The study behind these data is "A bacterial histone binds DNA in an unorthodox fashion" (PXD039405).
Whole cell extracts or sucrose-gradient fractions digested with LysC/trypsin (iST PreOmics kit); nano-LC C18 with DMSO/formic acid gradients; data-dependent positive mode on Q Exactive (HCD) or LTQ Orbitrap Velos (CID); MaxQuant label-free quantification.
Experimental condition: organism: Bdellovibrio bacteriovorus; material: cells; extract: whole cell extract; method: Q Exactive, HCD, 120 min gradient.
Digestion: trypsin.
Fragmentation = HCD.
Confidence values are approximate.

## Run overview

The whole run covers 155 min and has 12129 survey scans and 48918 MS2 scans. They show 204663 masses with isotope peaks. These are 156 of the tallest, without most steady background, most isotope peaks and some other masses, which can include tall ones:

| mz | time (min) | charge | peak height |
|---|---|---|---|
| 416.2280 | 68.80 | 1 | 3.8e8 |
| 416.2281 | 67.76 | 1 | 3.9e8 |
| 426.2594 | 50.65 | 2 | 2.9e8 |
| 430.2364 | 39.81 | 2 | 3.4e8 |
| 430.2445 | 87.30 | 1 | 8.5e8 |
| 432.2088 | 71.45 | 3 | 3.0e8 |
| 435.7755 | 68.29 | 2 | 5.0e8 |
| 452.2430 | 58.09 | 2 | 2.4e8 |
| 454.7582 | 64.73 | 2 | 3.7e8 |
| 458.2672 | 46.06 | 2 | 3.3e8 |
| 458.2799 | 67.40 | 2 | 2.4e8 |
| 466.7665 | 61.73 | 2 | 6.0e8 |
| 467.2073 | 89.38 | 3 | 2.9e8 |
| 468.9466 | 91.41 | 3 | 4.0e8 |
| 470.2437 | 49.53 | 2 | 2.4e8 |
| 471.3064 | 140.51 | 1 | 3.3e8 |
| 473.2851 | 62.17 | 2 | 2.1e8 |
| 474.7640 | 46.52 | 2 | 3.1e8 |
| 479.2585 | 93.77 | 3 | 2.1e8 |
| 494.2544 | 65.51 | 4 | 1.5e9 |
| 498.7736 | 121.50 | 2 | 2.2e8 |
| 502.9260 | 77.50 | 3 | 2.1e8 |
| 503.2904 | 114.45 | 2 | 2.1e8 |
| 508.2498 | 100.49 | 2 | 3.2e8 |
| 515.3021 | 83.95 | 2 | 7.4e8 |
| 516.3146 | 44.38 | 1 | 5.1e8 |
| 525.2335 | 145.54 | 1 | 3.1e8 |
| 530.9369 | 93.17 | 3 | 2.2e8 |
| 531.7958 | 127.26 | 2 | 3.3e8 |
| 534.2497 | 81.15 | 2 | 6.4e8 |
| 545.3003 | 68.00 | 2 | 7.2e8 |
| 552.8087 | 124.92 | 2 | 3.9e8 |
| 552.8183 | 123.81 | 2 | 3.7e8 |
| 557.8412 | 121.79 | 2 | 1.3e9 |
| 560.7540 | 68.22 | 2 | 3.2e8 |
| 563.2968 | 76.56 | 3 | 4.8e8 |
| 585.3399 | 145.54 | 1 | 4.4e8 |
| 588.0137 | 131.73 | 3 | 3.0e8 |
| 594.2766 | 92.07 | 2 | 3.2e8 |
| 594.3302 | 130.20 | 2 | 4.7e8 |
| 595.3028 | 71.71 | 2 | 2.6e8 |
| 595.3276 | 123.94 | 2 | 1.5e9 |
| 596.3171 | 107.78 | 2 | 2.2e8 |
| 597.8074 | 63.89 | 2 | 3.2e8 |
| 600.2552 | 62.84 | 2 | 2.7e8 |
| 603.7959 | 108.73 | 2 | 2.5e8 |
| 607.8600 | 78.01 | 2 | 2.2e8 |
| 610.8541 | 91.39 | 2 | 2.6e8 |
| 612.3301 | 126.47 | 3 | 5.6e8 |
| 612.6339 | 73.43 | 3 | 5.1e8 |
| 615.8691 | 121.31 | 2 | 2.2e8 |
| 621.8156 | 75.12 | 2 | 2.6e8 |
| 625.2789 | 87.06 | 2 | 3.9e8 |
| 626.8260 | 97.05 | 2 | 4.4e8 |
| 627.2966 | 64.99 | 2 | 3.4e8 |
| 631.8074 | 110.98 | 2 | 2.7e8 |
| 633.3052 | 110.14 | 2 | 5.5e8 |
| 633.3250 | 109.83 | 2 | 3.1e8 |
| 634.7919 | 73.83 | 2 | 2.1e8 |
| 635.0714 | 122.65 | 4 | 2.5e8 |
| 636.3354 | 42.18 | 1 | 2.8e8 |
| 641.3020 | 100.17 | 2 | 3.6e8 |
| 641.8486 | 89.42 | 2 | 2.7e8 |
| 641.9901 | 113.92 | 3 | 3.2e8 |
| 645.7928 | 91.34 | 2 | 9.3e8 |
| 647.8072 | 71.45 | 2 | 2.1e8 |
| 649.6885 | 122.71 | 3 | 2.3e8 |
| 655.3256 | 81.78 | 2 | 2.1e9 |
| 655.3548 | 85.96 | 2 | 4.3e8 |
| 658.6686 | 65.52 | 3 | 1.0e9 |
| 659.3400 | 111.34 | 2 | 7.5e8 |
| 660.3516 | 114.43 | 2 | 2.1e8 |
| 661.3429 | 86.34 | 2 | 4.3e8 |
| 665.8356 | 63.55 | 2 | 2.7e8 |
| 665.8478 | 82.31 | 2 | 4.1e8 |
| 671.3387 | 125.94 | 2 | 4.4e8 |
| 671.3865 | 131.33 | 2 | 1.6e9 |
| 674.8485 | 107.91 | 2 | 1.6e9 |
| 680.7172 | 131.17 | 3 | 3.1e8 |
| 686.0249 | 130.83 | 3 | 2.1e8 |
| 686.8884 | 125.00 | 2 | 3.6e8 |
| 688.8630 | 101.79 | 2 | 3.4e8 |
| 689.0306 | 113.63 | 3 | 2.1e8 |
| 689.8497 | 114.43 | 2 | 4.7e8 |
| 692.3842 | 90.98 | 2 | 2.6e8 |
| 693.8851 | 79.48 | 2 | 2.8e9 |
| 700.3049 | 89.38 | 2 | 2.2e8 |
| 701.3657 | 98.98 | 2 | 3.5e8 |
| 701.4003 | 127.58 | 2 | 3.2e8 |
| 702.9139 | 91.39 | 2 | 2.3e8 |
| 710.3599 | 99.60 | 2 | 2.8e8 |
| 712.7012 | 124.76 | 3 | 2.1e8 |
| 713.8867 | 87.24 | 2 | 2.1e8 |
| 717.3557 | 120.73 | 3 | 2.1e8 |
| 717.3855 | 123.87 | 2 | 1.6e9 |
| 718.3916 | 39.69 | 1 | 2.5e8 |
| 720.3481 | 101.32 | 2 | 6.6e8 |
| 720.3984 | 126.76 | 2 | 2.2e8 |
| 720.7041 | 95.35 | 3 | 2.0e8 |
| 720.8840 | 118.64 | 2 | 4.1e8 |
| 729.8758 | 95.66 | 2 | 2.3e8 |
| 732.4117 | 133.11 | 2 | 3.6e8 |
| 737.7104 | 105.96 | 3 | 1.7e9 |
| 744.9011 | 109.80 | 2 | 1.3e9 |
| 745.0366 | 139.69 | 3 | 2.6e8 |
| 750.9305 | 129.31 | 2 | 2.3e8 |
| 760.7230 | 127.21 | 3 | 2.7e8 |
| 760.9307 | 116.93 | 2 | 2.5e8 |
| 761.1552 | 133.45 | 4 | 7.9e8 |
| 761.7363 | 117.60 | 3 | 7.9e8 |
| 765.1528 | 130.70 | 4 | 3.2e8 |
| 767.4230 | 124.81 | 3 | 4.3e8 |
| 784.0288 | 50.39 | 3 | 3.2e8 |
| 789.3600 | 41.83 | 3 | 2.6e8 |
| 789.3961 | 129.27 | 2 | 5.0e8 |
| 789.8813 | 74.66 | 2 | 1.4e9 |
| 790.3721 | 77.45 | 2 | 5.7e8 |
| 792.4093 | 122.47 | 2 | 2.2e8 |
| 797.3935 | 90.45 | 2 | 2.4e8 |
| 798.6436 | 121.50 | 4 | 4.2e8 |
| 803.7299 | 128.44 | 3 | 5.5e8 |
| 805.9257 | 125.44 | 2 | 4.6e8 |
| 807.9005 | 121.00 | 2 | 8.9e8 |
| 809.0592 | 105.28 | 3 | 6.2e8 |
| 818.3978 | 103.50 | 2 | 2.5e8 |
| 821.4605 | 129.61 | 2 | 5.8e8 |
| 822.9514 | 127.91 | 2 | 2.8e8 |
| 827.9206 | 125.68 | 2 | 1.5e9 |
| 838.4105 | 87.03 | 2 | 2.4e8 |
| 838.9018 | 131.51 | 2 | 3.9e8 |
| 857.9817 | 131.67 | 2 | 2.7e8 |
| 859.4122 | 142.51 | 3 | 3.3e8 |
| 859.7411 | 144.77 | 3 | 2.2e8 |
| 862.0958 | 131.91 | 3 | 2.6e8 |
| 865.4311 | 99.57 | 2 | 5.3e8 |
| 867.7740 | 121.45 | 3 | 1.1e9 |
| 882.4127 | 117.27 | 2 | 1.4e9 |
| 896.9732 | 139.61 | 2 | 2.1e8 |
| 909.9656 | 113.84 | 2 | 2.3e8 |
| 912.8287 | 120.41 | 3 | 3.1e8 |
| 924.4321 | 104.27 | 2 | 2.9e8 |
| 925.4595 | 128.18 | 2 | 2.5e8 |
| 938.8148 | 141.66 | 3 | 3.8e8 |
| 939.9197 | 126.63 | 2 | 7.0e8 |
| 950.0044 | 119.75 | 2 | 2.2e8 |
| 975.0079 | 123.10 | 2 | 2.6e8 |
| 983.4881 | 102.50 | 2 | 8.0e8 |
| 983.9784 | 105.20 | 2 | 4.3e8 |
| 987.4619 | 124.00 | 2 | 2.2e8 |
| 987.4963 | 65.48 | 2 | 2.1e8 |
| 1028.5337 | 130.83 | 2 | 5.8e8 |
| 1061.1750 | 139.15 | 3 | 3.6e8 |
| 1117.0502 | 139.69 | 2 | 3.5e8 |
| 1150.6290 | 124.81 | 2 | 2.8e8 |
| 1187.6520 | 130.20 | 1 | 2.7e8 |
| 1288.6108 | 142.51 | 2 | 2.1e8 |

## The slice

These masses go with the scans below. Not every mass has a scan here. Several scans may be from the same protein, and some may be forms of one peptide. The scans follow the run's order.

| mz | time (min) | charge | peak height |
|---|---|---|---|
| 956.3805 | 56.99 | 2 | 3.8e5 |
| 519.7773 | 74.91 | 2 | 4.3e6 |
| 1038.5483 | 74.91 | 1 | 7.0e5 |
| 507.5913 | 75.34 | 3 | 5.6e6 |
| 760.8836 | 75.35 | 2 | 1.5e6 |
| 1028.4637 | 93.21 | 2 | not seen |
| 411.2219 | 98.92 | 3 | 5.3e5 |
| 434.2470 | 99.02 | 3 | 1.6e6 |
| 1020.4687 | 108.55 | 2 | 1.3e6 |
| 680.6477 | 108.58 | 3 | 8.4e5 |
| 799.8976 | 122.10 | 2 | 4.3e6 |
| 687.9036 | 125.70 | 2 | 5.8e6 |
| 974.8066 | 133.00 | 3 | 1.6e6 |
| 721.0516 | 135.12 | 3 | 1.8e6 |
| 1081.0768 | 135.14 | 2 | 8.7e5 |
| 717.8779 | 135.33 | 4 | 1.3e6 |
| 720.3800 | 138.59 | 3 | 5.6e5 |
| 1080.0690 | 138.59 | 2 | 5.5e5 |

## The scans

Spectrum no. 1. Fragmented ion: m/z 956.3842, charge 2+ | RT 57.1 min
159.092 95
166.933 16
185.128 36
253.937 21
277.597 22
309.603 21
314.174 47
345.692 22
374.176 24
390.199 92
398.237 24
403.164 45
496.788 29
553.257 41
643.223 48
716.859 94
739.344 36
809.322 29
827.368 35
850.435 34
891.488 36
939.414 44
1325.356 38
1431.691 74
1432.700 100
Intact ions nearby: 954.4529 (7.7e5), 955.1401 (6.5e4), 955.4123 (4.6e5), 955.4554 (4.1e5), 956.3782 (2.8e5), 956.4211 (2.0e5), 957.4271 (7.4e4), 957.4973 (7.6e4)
Assigned peaks: -
Best candidate: no reliable match

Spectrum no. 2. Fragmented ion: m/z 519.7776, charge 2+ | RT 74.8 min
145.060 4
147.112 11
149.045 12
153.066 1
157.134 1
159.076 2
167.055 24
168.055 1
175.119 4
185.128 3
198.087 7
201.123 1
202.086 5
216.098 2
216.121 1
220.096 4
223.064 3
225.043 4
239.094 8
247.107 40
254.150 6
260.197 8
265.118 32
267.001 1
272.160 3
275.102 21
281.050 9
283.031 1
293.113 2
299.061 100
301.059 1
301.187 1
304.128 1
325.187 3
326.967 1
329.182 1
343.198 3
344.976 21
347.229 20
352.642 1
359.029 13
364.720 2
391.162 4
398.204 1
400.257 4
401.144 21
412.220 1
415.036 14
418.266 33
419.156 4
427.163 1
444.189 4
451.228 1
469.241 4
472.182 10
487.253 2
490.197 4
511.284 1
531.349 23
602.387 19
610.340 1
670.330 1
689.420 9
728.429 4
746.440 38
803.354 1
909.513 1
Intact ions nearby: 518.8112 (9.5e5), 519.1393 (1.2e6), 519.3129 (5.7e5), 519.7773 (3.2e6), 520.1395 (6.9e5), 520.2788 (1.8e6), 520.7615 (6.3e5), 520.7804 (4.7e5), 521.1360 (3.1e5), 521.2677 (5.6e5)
Assigned peaks: 147.112: y1 +K | 260.197: y2 +L | 347.229: y3 +S | 418.266: y4 +A | 531.349: y5 +I | 602.387: y6 +A | 689.420: y7 +S | 746.440: y8 +G | 293.113: b2 +EY | 400.257: y4-H2O | 728.429: y8-H2O | 364.720: y8-H2O++ | 275.102: b2-H2O | 419.156: b4-H2O | 490.197: b5-H2O | 265.118: a2 | 198.087: internal GSA-H2O | 216.098: internal GSA | 254.150: internal SAI-H2O | 272.160: internal SAI | 329.182: internal GSAI | 343.198: internal SAIA
Best candidate: EYGSAIASLK
Probability correct: 0.99
From: Ribulose-phosphate 3-epimerase (rpe, Q6MJL8)

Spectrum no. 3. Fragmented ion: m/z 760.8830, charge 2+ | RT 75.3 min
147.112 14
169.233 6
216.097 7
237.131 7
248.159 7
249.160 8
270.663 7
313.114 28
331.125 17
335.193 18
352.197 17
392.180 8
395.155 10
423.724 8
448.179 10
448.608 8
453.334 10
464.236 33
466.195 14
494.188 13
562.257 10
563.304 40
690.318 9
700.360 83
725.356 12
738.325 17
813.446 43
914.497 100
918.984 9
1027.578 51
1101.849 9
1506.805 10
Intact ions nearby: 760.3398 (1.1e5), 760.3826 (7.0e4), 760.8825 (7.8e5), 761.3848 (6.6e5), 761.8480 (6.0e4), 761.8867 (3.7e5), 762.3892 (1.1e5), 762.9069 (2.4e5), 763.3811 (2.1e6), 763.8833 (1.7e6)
Assigned peaks: 147.112: y1 +K | 248.159: y2 +T | 335.193: y3 +S | 464.236: y4 +E | 563.304: y5 +V | 700.360: y6 +H | 813.446: y7 +I | 914.497: y8 +T | 1027.578: y9 +L | 725.356: y13++ | 216.097: b3 +AGS | 331.125: b4 +D | 494.188: b5 +Y | 313.114: b4-H2O | 690.318: b7-H2O | 466.195: a5 | 352.197: internal TIH | 392.180: internal DYL
Best candidate: AGSDYLTIHVESTK
Probability correct: 0.99
From: Ribulose-phosphate 3-epimerase (rpe, Q6MJL8)

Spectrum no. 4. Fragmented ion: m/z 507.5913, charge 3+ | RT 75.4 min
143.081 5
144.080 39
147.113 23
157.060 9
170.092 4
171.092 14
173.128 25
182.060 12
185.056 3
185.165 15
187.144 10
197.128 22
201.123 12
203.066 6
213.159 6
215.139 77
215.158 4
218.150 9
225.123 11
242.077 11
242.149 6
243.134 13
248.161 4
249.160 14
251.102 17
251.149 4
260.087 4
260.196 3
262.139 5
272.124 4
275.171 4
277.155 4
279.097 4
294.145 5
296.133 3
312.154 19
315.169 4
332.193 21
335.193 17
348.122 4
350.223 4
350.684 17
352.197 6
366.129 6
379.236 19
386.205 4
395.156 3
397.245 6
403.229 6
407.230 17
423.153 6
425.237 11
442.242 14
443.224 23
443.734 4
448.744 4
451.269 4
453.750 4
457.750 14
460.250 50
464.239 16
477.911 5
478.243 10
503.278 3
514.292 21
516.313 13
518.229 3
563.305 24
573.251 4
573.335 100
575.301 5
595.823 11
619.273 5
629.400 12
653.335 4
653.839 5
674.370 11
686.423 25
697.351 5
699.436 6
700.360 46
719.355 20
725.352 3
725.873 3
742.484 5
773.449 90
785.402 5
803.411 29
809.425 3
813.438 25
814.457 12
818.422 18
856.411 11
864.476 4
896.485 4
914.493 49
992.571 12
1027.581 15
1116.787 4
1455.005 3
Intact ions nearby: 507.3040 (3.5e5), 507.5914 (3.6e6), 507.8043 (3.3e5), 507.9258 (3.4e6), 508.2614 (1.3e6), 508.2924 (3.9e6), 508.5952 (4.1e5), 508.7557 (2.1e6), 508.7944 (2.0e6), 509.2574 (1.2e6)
Same neutral mass as scan 3, in a different charge state and at about the same time. Shared peaks include that scan's y3, y4, y5, y6, y7, y8, y9 and y13++.
Assigned peaks: 147.113: y1 +K | 248.161: y2 +T | 335.193: y3 +S | 464.239: y4 +E | 563.305: y5 +V | 700.360: y6 +H | 350.684: y6++ | 813.438: y7 +I | 407.230: y7++ | 914.493: y8 +T | 457.750: y8++ | 1027.581: y9 +L | 514.292: y9++ | 595.823: y10++ +Y | 653.335: y11++ +D | 725.352: y13++ +GS | 896.485: y8-H2O | 448.744: y8-H2O++ | 242.077: internal GSD-H2O | 260.087: internal GSD | 348.122: internal SDY-H2O | 352.197: internal TIH | 366.129: internal SDY | 423.153: internal GSDY | 451.269: internal TIHV | 653.839: y11++ M+1
Best candidate: AGSDYLTIHVESTK
Probability correct: 0.99
From: Ribulose-phosphate 3-epimerase (rpe, Q6MJL8)

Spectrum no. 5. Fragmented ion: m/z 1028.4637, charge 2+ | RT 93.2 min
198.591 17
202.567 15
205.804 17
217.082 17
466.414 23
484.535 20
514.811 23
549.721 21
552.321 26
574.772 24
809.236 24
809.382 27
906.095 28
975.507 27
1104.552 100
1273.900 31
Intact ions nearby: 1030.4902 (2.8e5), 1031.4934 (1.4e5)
Assigned peaks: 975.507: y9 | 1104.552: y10 +E | 217.082: b2 +SE
Best candidate: SEMTM(ox)NEIEIDSNQLSAK
Probability correct: 0.35
Lower-ranked matches: SEM(ox)TMNEIEIDSNQLSAK [0.25]
These differ only in where the modification sits.
From: ABC transporter, membrane spanning protein (appC, Q6ML29), if the peptide is right

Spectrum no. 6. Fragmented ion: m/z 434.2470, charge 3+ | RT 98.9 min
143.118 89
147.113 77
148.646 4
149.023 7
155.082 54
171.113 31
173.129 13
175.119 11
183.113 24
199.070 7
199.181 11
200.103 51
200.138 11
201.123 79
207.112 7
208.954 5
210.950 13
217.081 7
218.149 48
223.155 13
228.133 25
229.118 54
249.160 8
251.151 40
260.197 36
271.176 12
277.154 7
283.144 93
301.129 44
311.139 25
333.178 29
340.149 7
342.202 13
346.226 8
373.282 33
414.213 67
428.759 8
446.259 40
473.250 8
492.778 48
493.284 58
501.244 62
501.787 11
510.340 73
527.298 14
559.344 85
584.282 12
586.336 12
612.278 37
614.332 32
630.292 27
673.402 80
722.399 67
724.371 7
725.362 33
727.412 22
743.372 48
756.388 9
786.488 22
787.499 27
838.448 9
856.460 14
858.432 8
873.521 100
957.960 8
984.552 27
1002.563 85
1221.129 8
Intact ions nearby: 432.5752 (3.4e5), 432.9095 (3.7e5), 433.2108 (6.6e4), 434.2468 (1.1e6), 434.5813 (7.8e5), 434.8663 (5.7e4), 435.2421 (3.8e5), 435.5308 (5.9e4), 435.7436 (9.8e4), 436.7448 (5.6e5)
Assigned peaks: 147.113: y1 +K | 260.197: y2 +L | 373.282: y3 +I | 510.340: y4 +H | 673.402: y5 +Y | 786.488: y6 +L | 873.521: y7 +S | 1002.563: y8 +E | 501.787: y8++ | 200.103: b3 +AGA | 984.552: y8-H2O | 492.778: y8-H2O++ | 228.133: internal GAV | 414.213: internal LYH | 501.244: internal SLYH | 527.298: internal LYHI | 493.284: y8-H2O++ M+1
Best candidate: AGAVESLYHILK
Probability correct: 0.99
From: tRNA-specific adenosine deaminase (tadA, Q6MR63)

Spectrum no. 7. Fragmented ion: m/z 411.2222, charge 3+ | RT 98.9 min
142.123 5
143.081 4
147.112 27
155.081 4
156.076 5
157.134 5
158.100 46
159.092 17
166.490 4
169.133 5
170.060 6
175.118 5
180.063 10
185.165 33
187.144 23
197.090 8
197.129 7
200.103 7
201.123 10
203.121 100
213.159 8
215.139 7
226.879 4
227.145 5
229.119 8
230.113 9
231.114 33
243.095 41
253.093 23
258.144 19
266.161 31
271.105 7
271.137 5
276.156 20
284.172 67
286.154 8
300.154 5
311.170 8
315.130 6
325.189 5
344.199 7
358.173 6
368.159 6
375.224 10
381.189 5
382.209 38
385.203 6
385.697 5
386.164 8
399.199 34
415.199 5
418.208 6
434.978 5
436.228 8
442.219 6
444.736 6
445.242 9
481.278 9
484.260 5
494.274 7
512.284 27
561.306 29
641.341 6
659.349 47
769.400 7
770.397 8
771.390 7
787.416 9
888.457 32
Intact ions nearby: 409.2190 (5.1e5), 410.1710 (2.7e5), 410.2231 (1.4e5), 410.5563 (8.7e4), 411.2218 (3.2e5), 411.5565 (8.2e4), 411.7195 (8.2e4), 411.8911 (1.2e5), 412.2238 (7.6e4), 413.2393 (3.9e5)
Assigned peaks: 147.112: y1 +K | 284.172: y2 +H | 399.199: y3 +D | 200.103: y3++ | 512.284: y4 +L | 659.349: y5 +F | 787.416: y6 +Q | 888.457: y7 +T | 444.736: y7++ | 231.114: b2 +MV | 344.199: b3 +L | 445.242: b4 +T | 266.161: y2-H2O | 381.189: y3-H2O | 494.274: y4-H2O | 641.341: y5-H2O | 769.400: y6-H2O | 770.397: y6-NH3 | 385.203: y6-H2O++ | 385.697: y6-NH3++ | 203.121: a2 | 185.165: internal VL-CO | 187.144: internal LT-CO | 197.129: internal LT-H2O | 201.123: internal LD-CO | 213.159: internal VL | 215.139: internal LT | 229.119: internal LD | 230.113: internal TQ | 253.093: internal DH
Best candidate: MVLTQFLDHK
Probability correct: 0.99
From: ABC transporter, membrane spanning protein (appC, Q6ML29)

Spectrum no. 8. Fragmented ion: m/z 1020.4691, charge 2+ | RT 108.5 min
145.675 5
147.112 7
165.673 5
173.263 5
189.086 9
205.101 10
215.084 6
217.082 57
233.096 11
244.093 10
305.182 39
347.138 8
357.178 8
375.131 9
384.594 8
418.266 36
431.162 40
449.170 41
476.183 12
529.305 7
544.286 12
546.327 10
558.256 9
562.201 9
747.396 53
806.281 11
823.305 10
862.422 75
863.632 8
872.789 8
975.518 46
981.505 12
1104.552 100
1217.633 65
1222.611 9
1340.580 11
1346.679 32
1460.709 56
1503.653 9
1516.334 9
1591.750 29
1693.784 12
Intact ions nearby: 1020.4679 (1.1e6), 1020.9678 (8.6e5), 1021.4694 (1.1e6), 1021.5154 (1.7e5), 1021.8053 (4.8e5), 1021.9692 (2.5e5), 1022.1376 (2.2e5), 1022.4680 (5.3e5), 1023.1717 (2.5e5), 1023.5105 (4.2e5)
Assigned peaks: 147.112: y1 +K | 305.182: y3 +SA | 418.266: y4 +L | 546.327: y5 +Q | 747.396: y7 +SN | 862.422: y8 +D | 975.518: y9 +I | 1104.552: y10 +E | 1217.633: y11 +I | 1346.679: y12 +E | 1460.709: y13 +N | 1591.750: y14 +M | 217.082: b2 +SE | 449.170: b4 +MT | 823.305: b7 +MNE | 529.305: y5-NH3 | 431.162: b4-H2O | 562.201: b5-H2O | 806.281: b7-NH3 | 189.086: a2 | 205.101: internal MT-CO | 215.084: internal MT-H2O | 233.096: internal MT | 244.093: internal NE | 347.138: internal TMN | 357.178: internal NEI | 375.131: internal MNE | 476.183: internal TMNE
Best candidate: SEMTMNEIEIDSNQLSAK
Probability correct: 0.99
From: ABC transporter, membrane spanning protein (appC, Q6ML29)

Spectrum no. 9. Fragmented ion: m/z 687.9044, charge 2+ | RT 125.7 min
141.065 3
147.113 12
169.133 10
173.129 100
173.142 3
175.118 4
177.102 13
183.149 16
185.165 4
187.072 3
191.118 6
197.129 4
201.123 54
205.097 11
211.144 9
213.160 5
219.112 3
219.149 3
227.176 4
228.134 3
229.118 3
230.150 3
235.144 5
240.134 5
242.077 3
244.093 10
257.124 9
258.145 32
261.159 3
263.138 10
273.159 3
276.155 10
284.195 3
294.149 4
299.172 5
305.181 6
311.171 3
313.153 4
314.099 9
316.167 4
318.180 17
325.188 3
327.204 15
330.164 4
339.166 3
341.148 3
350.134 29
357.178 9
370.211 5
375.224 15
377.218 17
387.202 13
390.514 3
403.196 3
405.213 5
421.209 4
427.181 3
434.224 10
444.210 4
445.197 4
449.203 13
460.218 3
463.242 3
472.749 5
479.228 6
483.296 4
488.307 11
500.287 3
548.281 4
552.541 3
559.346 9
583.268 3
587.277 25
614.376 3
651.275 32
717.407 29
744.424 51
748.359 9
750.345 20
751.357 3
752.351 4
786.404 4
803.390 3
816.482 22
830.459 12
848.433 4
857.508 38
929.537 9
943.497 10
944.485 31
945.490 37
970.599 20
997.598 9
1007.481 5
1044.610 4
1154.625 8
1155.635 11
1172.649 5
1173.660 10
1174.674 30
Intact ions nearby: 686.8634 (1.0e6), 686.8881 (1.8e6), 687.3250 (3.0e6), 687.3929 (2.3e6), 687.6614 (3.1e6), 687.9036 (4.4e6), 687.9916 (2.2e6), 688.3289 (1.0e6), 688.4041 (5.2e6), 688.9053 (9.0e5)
Assigned peaks: 147.113: y1 +K | 276.155: y2 +E | 375.224: y3 +V | 488.307: y4 +I | 559.346: y5 +A | 744.424: y7 +GQ | 857.508: y8 +L | 970.599: y9 +L | 1174.674: y11 +GF | 201.123: b2 +SI | 258.145: b3 +G | 405.213: b4 +F | 240.134: b3-H2O | 387.202: b4-H2O | 500.287: b5-H2O | 173.129: a2 | 230.150: a3 | 377.218: a4 | 257.124: internal GQA | 284.195: internal LLG | 299.172: internal LGQ | 318.180: internal IGF | 370.211: internal LGQA
Best candidate: SIGFLLGQAIVEK
Probability correct: 0.99
From: Transcriptional regulator, MarR family (Bd1451, Q6MN15)

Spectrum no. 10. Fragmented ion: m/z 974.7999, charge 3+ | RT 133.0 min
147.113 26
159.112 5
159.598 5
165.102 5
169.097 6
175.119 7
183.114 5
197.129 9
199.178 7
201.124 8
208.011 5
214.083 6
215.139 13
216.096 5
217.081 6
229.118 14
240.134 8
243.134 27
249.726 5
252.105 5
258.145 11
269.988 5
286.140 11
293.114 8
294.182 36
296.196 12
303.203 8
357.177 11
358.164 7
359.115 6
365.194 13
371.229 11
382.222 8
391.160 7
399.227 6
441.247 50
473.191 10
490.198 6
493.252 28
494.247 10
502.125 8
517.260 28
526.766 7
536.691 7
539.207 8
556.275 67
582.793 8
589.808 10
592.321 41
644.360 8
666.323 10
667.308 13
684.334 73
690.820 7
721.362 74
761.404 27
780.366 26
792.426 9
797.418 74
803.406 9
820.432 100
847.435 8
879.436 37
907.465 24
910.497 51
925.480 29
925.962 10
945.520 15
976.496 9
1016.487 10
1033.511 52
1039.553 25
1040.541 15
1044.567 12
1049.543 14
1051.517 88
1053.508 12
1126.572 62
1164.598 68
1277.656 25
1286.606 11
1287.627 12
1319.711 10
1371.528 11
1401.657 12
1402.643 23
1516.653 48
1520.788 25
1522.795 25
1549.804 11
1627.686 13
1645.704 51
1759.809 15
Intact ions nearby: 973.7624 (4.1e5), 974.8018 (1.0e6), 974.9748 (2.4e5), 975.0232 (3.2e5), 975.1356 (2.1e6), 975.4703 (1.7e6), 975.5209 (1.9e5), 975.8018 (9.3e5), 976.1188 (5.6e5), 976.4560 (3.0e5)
Assigned peaks: 147.113: y1 +K | 294.182: y2 +F | 441.247: y3 +F | 556.275: y4 +D | 684.334: y5 +Q | 797.418: y6 +L | 910.497: y7 +L | 1039.553: y8 +E | 1126.572: y9 +S | 1286.606: y10 +C(cam) | 1401.657: y11 +D | 1516.653: y12 +D | 1645.704: y13 +E | 365.194: b3 +LNH | 493.252: b4 +Q | 592.321: b5 +V | 721.362: b6 +E | 820.432: b7 +V | 907.465: b8 +S | 1051.517: b10 +SG | 1164.598: b11 +I | 582.793: b11++ | 666.323: y5-H2O | 667.308: y5-NH3 | 1627.686: y13-H2O | 803.406: b7-NH3 | 976.496: b9-H2O | 1033.511: b10-H2O | 517.260: b10-H2O++ | 201.124: internal VE-CO | 215.139: internal LE-CO | 217.081: internal SE | 229.118: internal VE | 240.134: internal SGI-H2O | 243.134: internal LE | 258.145: internal SGI | 357.177: internal QVE | 371.229: internal SGIL | 391.160: internal QDF | 473.191: internal LEDD | 490.198: internal C(cam)SEL
Best candidate: LNHQVEVSSGILEDDC(cam)SELLQDFFK
Probability correct: 0.99
From: tRNA-specific adenosine deaminase (tadA, Q6MR63)

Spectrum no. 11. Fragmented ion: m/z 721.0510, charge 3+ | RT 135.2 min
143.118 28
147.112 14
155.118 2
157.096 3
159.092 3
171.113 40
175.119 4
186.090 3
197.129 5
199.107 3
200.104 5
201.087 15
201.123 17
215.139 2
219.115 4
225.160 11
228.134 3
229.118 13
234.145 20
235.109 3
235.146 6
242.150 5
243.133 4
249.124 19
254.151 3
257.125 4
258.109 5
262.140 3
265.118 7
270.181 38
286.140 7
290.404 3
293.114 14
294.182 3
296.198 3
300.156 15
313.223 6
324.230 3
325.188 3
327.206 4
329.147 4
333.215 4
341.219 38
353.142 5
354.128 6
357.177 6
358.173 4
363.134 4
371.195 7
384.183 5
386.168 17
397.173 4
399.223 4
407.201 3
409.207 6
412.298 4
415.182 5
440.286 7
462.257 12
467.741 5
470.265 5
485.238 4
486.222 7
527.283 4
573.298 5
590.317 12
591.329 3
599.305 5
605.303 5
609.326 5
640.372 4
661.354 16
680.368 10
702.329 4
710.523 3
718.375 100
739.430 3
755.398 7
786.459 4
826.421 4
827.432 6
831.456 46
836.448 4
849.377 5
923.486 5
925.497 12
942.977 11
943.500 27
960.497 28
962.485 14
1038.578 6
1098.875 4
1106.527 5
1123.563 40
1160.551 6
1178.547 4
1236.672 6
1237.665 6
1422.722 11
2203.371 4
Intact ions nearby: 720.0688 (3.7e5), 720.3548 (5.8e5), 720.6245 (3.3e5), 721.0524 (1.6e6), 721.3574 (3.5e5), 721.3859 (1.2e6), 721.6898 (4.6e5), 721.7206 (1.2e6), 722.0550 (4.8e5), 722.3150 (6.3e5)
Assigned peaks: 147.112: y1 +K | 234.145: y2 +S | 333.215: y3 +V | 462.257: y4 +E | 590.317: y5 +Q | 661.354: y6 +A | 718.375: y7 +G | 831.456: y8 +L | 960.497: y9 +E | 1123.563: y10 +Y | 1422.722: y13 +DAI | 171.113: b2 +GI | 270.181: b3 +V | 341.219: b4 +A | 440.286: b5 +V | 640.372: b7 +AE | 739.430: b8 +V | 925.497: b10 +DA | 1038.578: b11 +I | 573.298: y5-NH3 | 1106.527: y10-NH3 | 836.448: b9-H2O | 143.118: a2 | 313.223: a4 | 200.104: internal AQ | 201.087: internal AE | 201.123: internal EV-CO | 215.139: internal EL-CO | 229.118: internal EV | 242.150: internal AVA | 243.133: internal EL | 257.125: internal GAQ | 258.109: internal QE | 265.118: internal YE-CO | 286.140: internal VDA | 293.114: internal YE | 300.156: internal VAE | 329.147: internal AQE | 357.177: internal QEV | 371.195: internal AVAE | 386.168: internal GAQE | 399.223: internal VAEV | 415.182: internal AEVD
Best candidate: GIVAVAEVDAIYELGAQEVSK
Probability correct: 0.99
From: ABC transporter, membrane spanning protein (appC, Q6ML29)

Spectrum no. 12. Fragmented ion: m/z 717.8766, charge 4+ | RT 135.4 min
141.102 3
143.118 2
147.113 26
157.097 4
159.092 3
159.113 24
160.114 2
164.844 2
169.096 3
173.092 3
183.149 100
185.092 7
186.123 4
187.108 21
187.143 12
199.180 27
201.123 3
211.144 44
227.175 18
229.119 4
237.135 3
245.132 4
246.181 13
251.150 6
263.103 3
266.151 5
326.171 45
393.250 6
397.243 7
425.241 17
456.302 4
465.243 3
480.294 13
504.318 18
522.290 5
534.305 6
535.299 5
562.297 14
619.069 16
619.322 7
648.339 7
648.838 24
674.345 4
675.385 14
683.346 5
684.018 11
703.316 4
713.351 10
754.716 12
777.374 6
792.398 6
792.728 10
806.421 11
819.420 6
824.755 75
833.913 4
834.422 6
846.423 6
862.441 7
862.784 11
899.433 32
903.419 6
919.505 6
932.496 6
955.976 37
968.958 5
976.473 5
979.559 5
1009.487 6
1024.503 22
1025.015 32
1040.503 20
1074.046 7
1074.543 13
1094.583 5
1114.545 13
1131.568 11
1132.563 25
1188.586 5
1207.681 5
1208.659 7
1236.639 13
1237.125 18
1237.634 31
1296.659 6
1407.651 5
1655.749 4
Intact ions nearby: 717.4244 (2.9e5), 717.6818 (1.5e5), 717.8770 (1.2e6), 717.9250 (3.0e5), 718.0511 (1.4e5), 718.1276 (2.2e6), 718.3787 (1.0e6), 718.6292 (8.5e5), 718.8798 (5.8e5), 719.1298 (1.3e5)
Assigned peaks: 147.113: y1 +K | 246.181: y2 +V | 393.250: y3 +F | 522.290: y4 +E | 326.171: y5++ +E | 648.339: y10++ | 777.374: y12++ +EE | 833.913: y13++ +I | 899.433: y14++ +M | 955.976: y15++ +L | 1024.503: y16++ +H | 683.346: y16+++ | 1074.046: y17++ +V | 1131.568: y18++ +D | 754.716: y18+++ | 792.398: y19+++ +L | 1236.639: y20++ +P | 824.755: y20+++ | 862.441: y21+++ +L | 187.108: b2 +VS | 397.243: b4 +PL | 1407.651: y11-NH3 | 169.096: b2-H2O | 266.151: b3-H2O | 159.113: a2 | 425.241: internal PLDV | 465.243: internal LDVH | 562.297: internal PLDVH | 675.385: internal PLDVHL | 160.114: a2 M+1 | 792.728: y19+++ M+1 | 834.422: y13++ M+1 | 1074.543: y17++ M+1
Best candidate: VSPLPLDVHLMIEEPERYVEEFVK
Probability correct: 0.99
From: Ribulose-phosphate 3-epimerase (rpe, Q6MJL8)

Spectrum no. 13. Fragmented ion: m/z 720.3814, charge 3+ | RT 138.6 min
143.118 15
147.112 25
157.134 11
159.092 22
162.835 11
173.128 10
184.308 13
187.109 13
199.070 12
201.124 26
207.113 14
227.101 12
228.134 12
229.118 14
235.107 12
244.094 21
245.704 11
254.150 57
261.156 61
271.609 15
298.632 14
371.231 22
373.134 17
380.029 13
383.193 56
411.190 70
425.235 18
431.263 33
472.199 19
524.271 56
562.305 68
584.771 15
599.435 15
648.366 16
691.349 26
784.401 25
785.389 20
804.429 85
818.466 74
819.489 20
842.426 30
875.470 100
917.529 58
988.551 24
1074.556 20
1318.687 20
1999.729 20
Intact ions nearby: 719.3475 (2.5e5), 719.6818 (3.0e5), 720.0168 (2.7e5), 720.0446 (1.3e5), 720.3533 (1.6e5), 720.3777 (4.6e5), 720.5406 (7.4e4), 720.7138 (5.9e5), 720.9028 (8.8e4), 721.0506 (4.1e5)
Assigned peaks: 147.112: y1 +K | 261.156: y2 +N | 431.263: y4 +GL | 562.305: y5 +M | 691.349: y6 +E | 804.429: y7 +L | 875.470: y8 +A | 988.551: y9 +L | 371.231: b4 | 842.426: b8 | 254.150: b3-H2O | 373.134: internal NEE
Best candidate: ASIVNEEVLSELALEMGLNK
Probability correct: 0.99
From: Ribonuclease 3 (rnc, Q6MLR5)

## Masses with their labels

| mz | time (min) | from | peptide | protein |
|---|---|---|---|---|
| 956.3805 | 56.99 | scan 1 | not assigned | - |
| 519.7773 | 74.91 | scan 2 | EYGSAIASLK | rpe |
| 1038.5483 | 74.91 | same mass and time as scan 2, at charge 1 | EYGSAIASLK | rpe |
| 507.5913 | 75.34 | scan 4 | AGSDYLTIHVESTK | rpe |
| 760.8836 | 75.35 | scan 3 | AGSDYLTIHVESTK | rpe |
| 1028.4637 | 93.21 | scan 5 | SEMTM(ox)NEIEIDSNQLSAK (only a guess) | appC, if the peptide is right |
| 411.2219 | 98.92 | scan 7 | MVLTQFLDHK | appC |
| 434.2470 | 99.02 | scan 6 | AGAVESLYHILK | tadA |
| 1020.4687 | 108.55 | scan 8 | SEMTMNEIEIDSNQLSAK | appC |
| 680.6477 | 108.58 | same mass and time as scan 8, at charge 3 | SEMTMNEIEIDSNQLSAK | appC |
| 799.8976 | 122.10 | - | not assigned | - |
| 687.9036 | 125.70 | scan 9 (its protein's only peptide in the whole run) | SIGFLLGQAIVEK | Transcriptional regulator, MarR family (Q6MN15) (rests on one peptide) |
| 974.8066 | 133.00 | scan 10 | LNHQVEVSSGILEDDC(cam)SELLQDFFK | tadA |
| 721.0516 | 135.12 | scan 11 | GIVAVAEVDAIYELGAQEVSK | appC |
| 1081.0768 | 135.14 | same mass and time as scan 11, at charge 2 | GIVAVAEVDAIYELGAQEVSK | appC |
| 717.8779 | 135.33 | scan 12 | VSPLPLDVHLMIEEPERYVEEFVK | rpe |
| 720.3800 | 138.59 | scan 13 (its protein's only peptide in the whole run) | ASIVNEEVLSELALEMGLNK | rnc (rests on one peptide) |
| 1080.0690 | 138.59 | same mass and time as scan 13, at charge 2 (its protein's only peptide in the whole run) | ASIVNEEVLSELALEMGLNK | rnc (rests on one peptide) |

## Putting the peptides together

- Scans 2, 3, 4 and 12: 3 peptides of Ribulose-phosphate 3-epimerase (rpe, Q6MJL8). These scans cover residues 55-92 and 199-208 of its 210 residues.
- Scans 6 and 10: 2 peptides of tRNA-specific adenosine deaminase (tadA, Q6MR63). These scans cover residues 110-121 and 125-149 of its 313 residues.
- Scans 7, 8 and 11: 3 peptides of ABC transporter, membrane spanning protein (appC, Q6ML29). These scans cover residues 2-19, 33-42 and 121-141 of its 404 residues. Scan 5 may belong here too.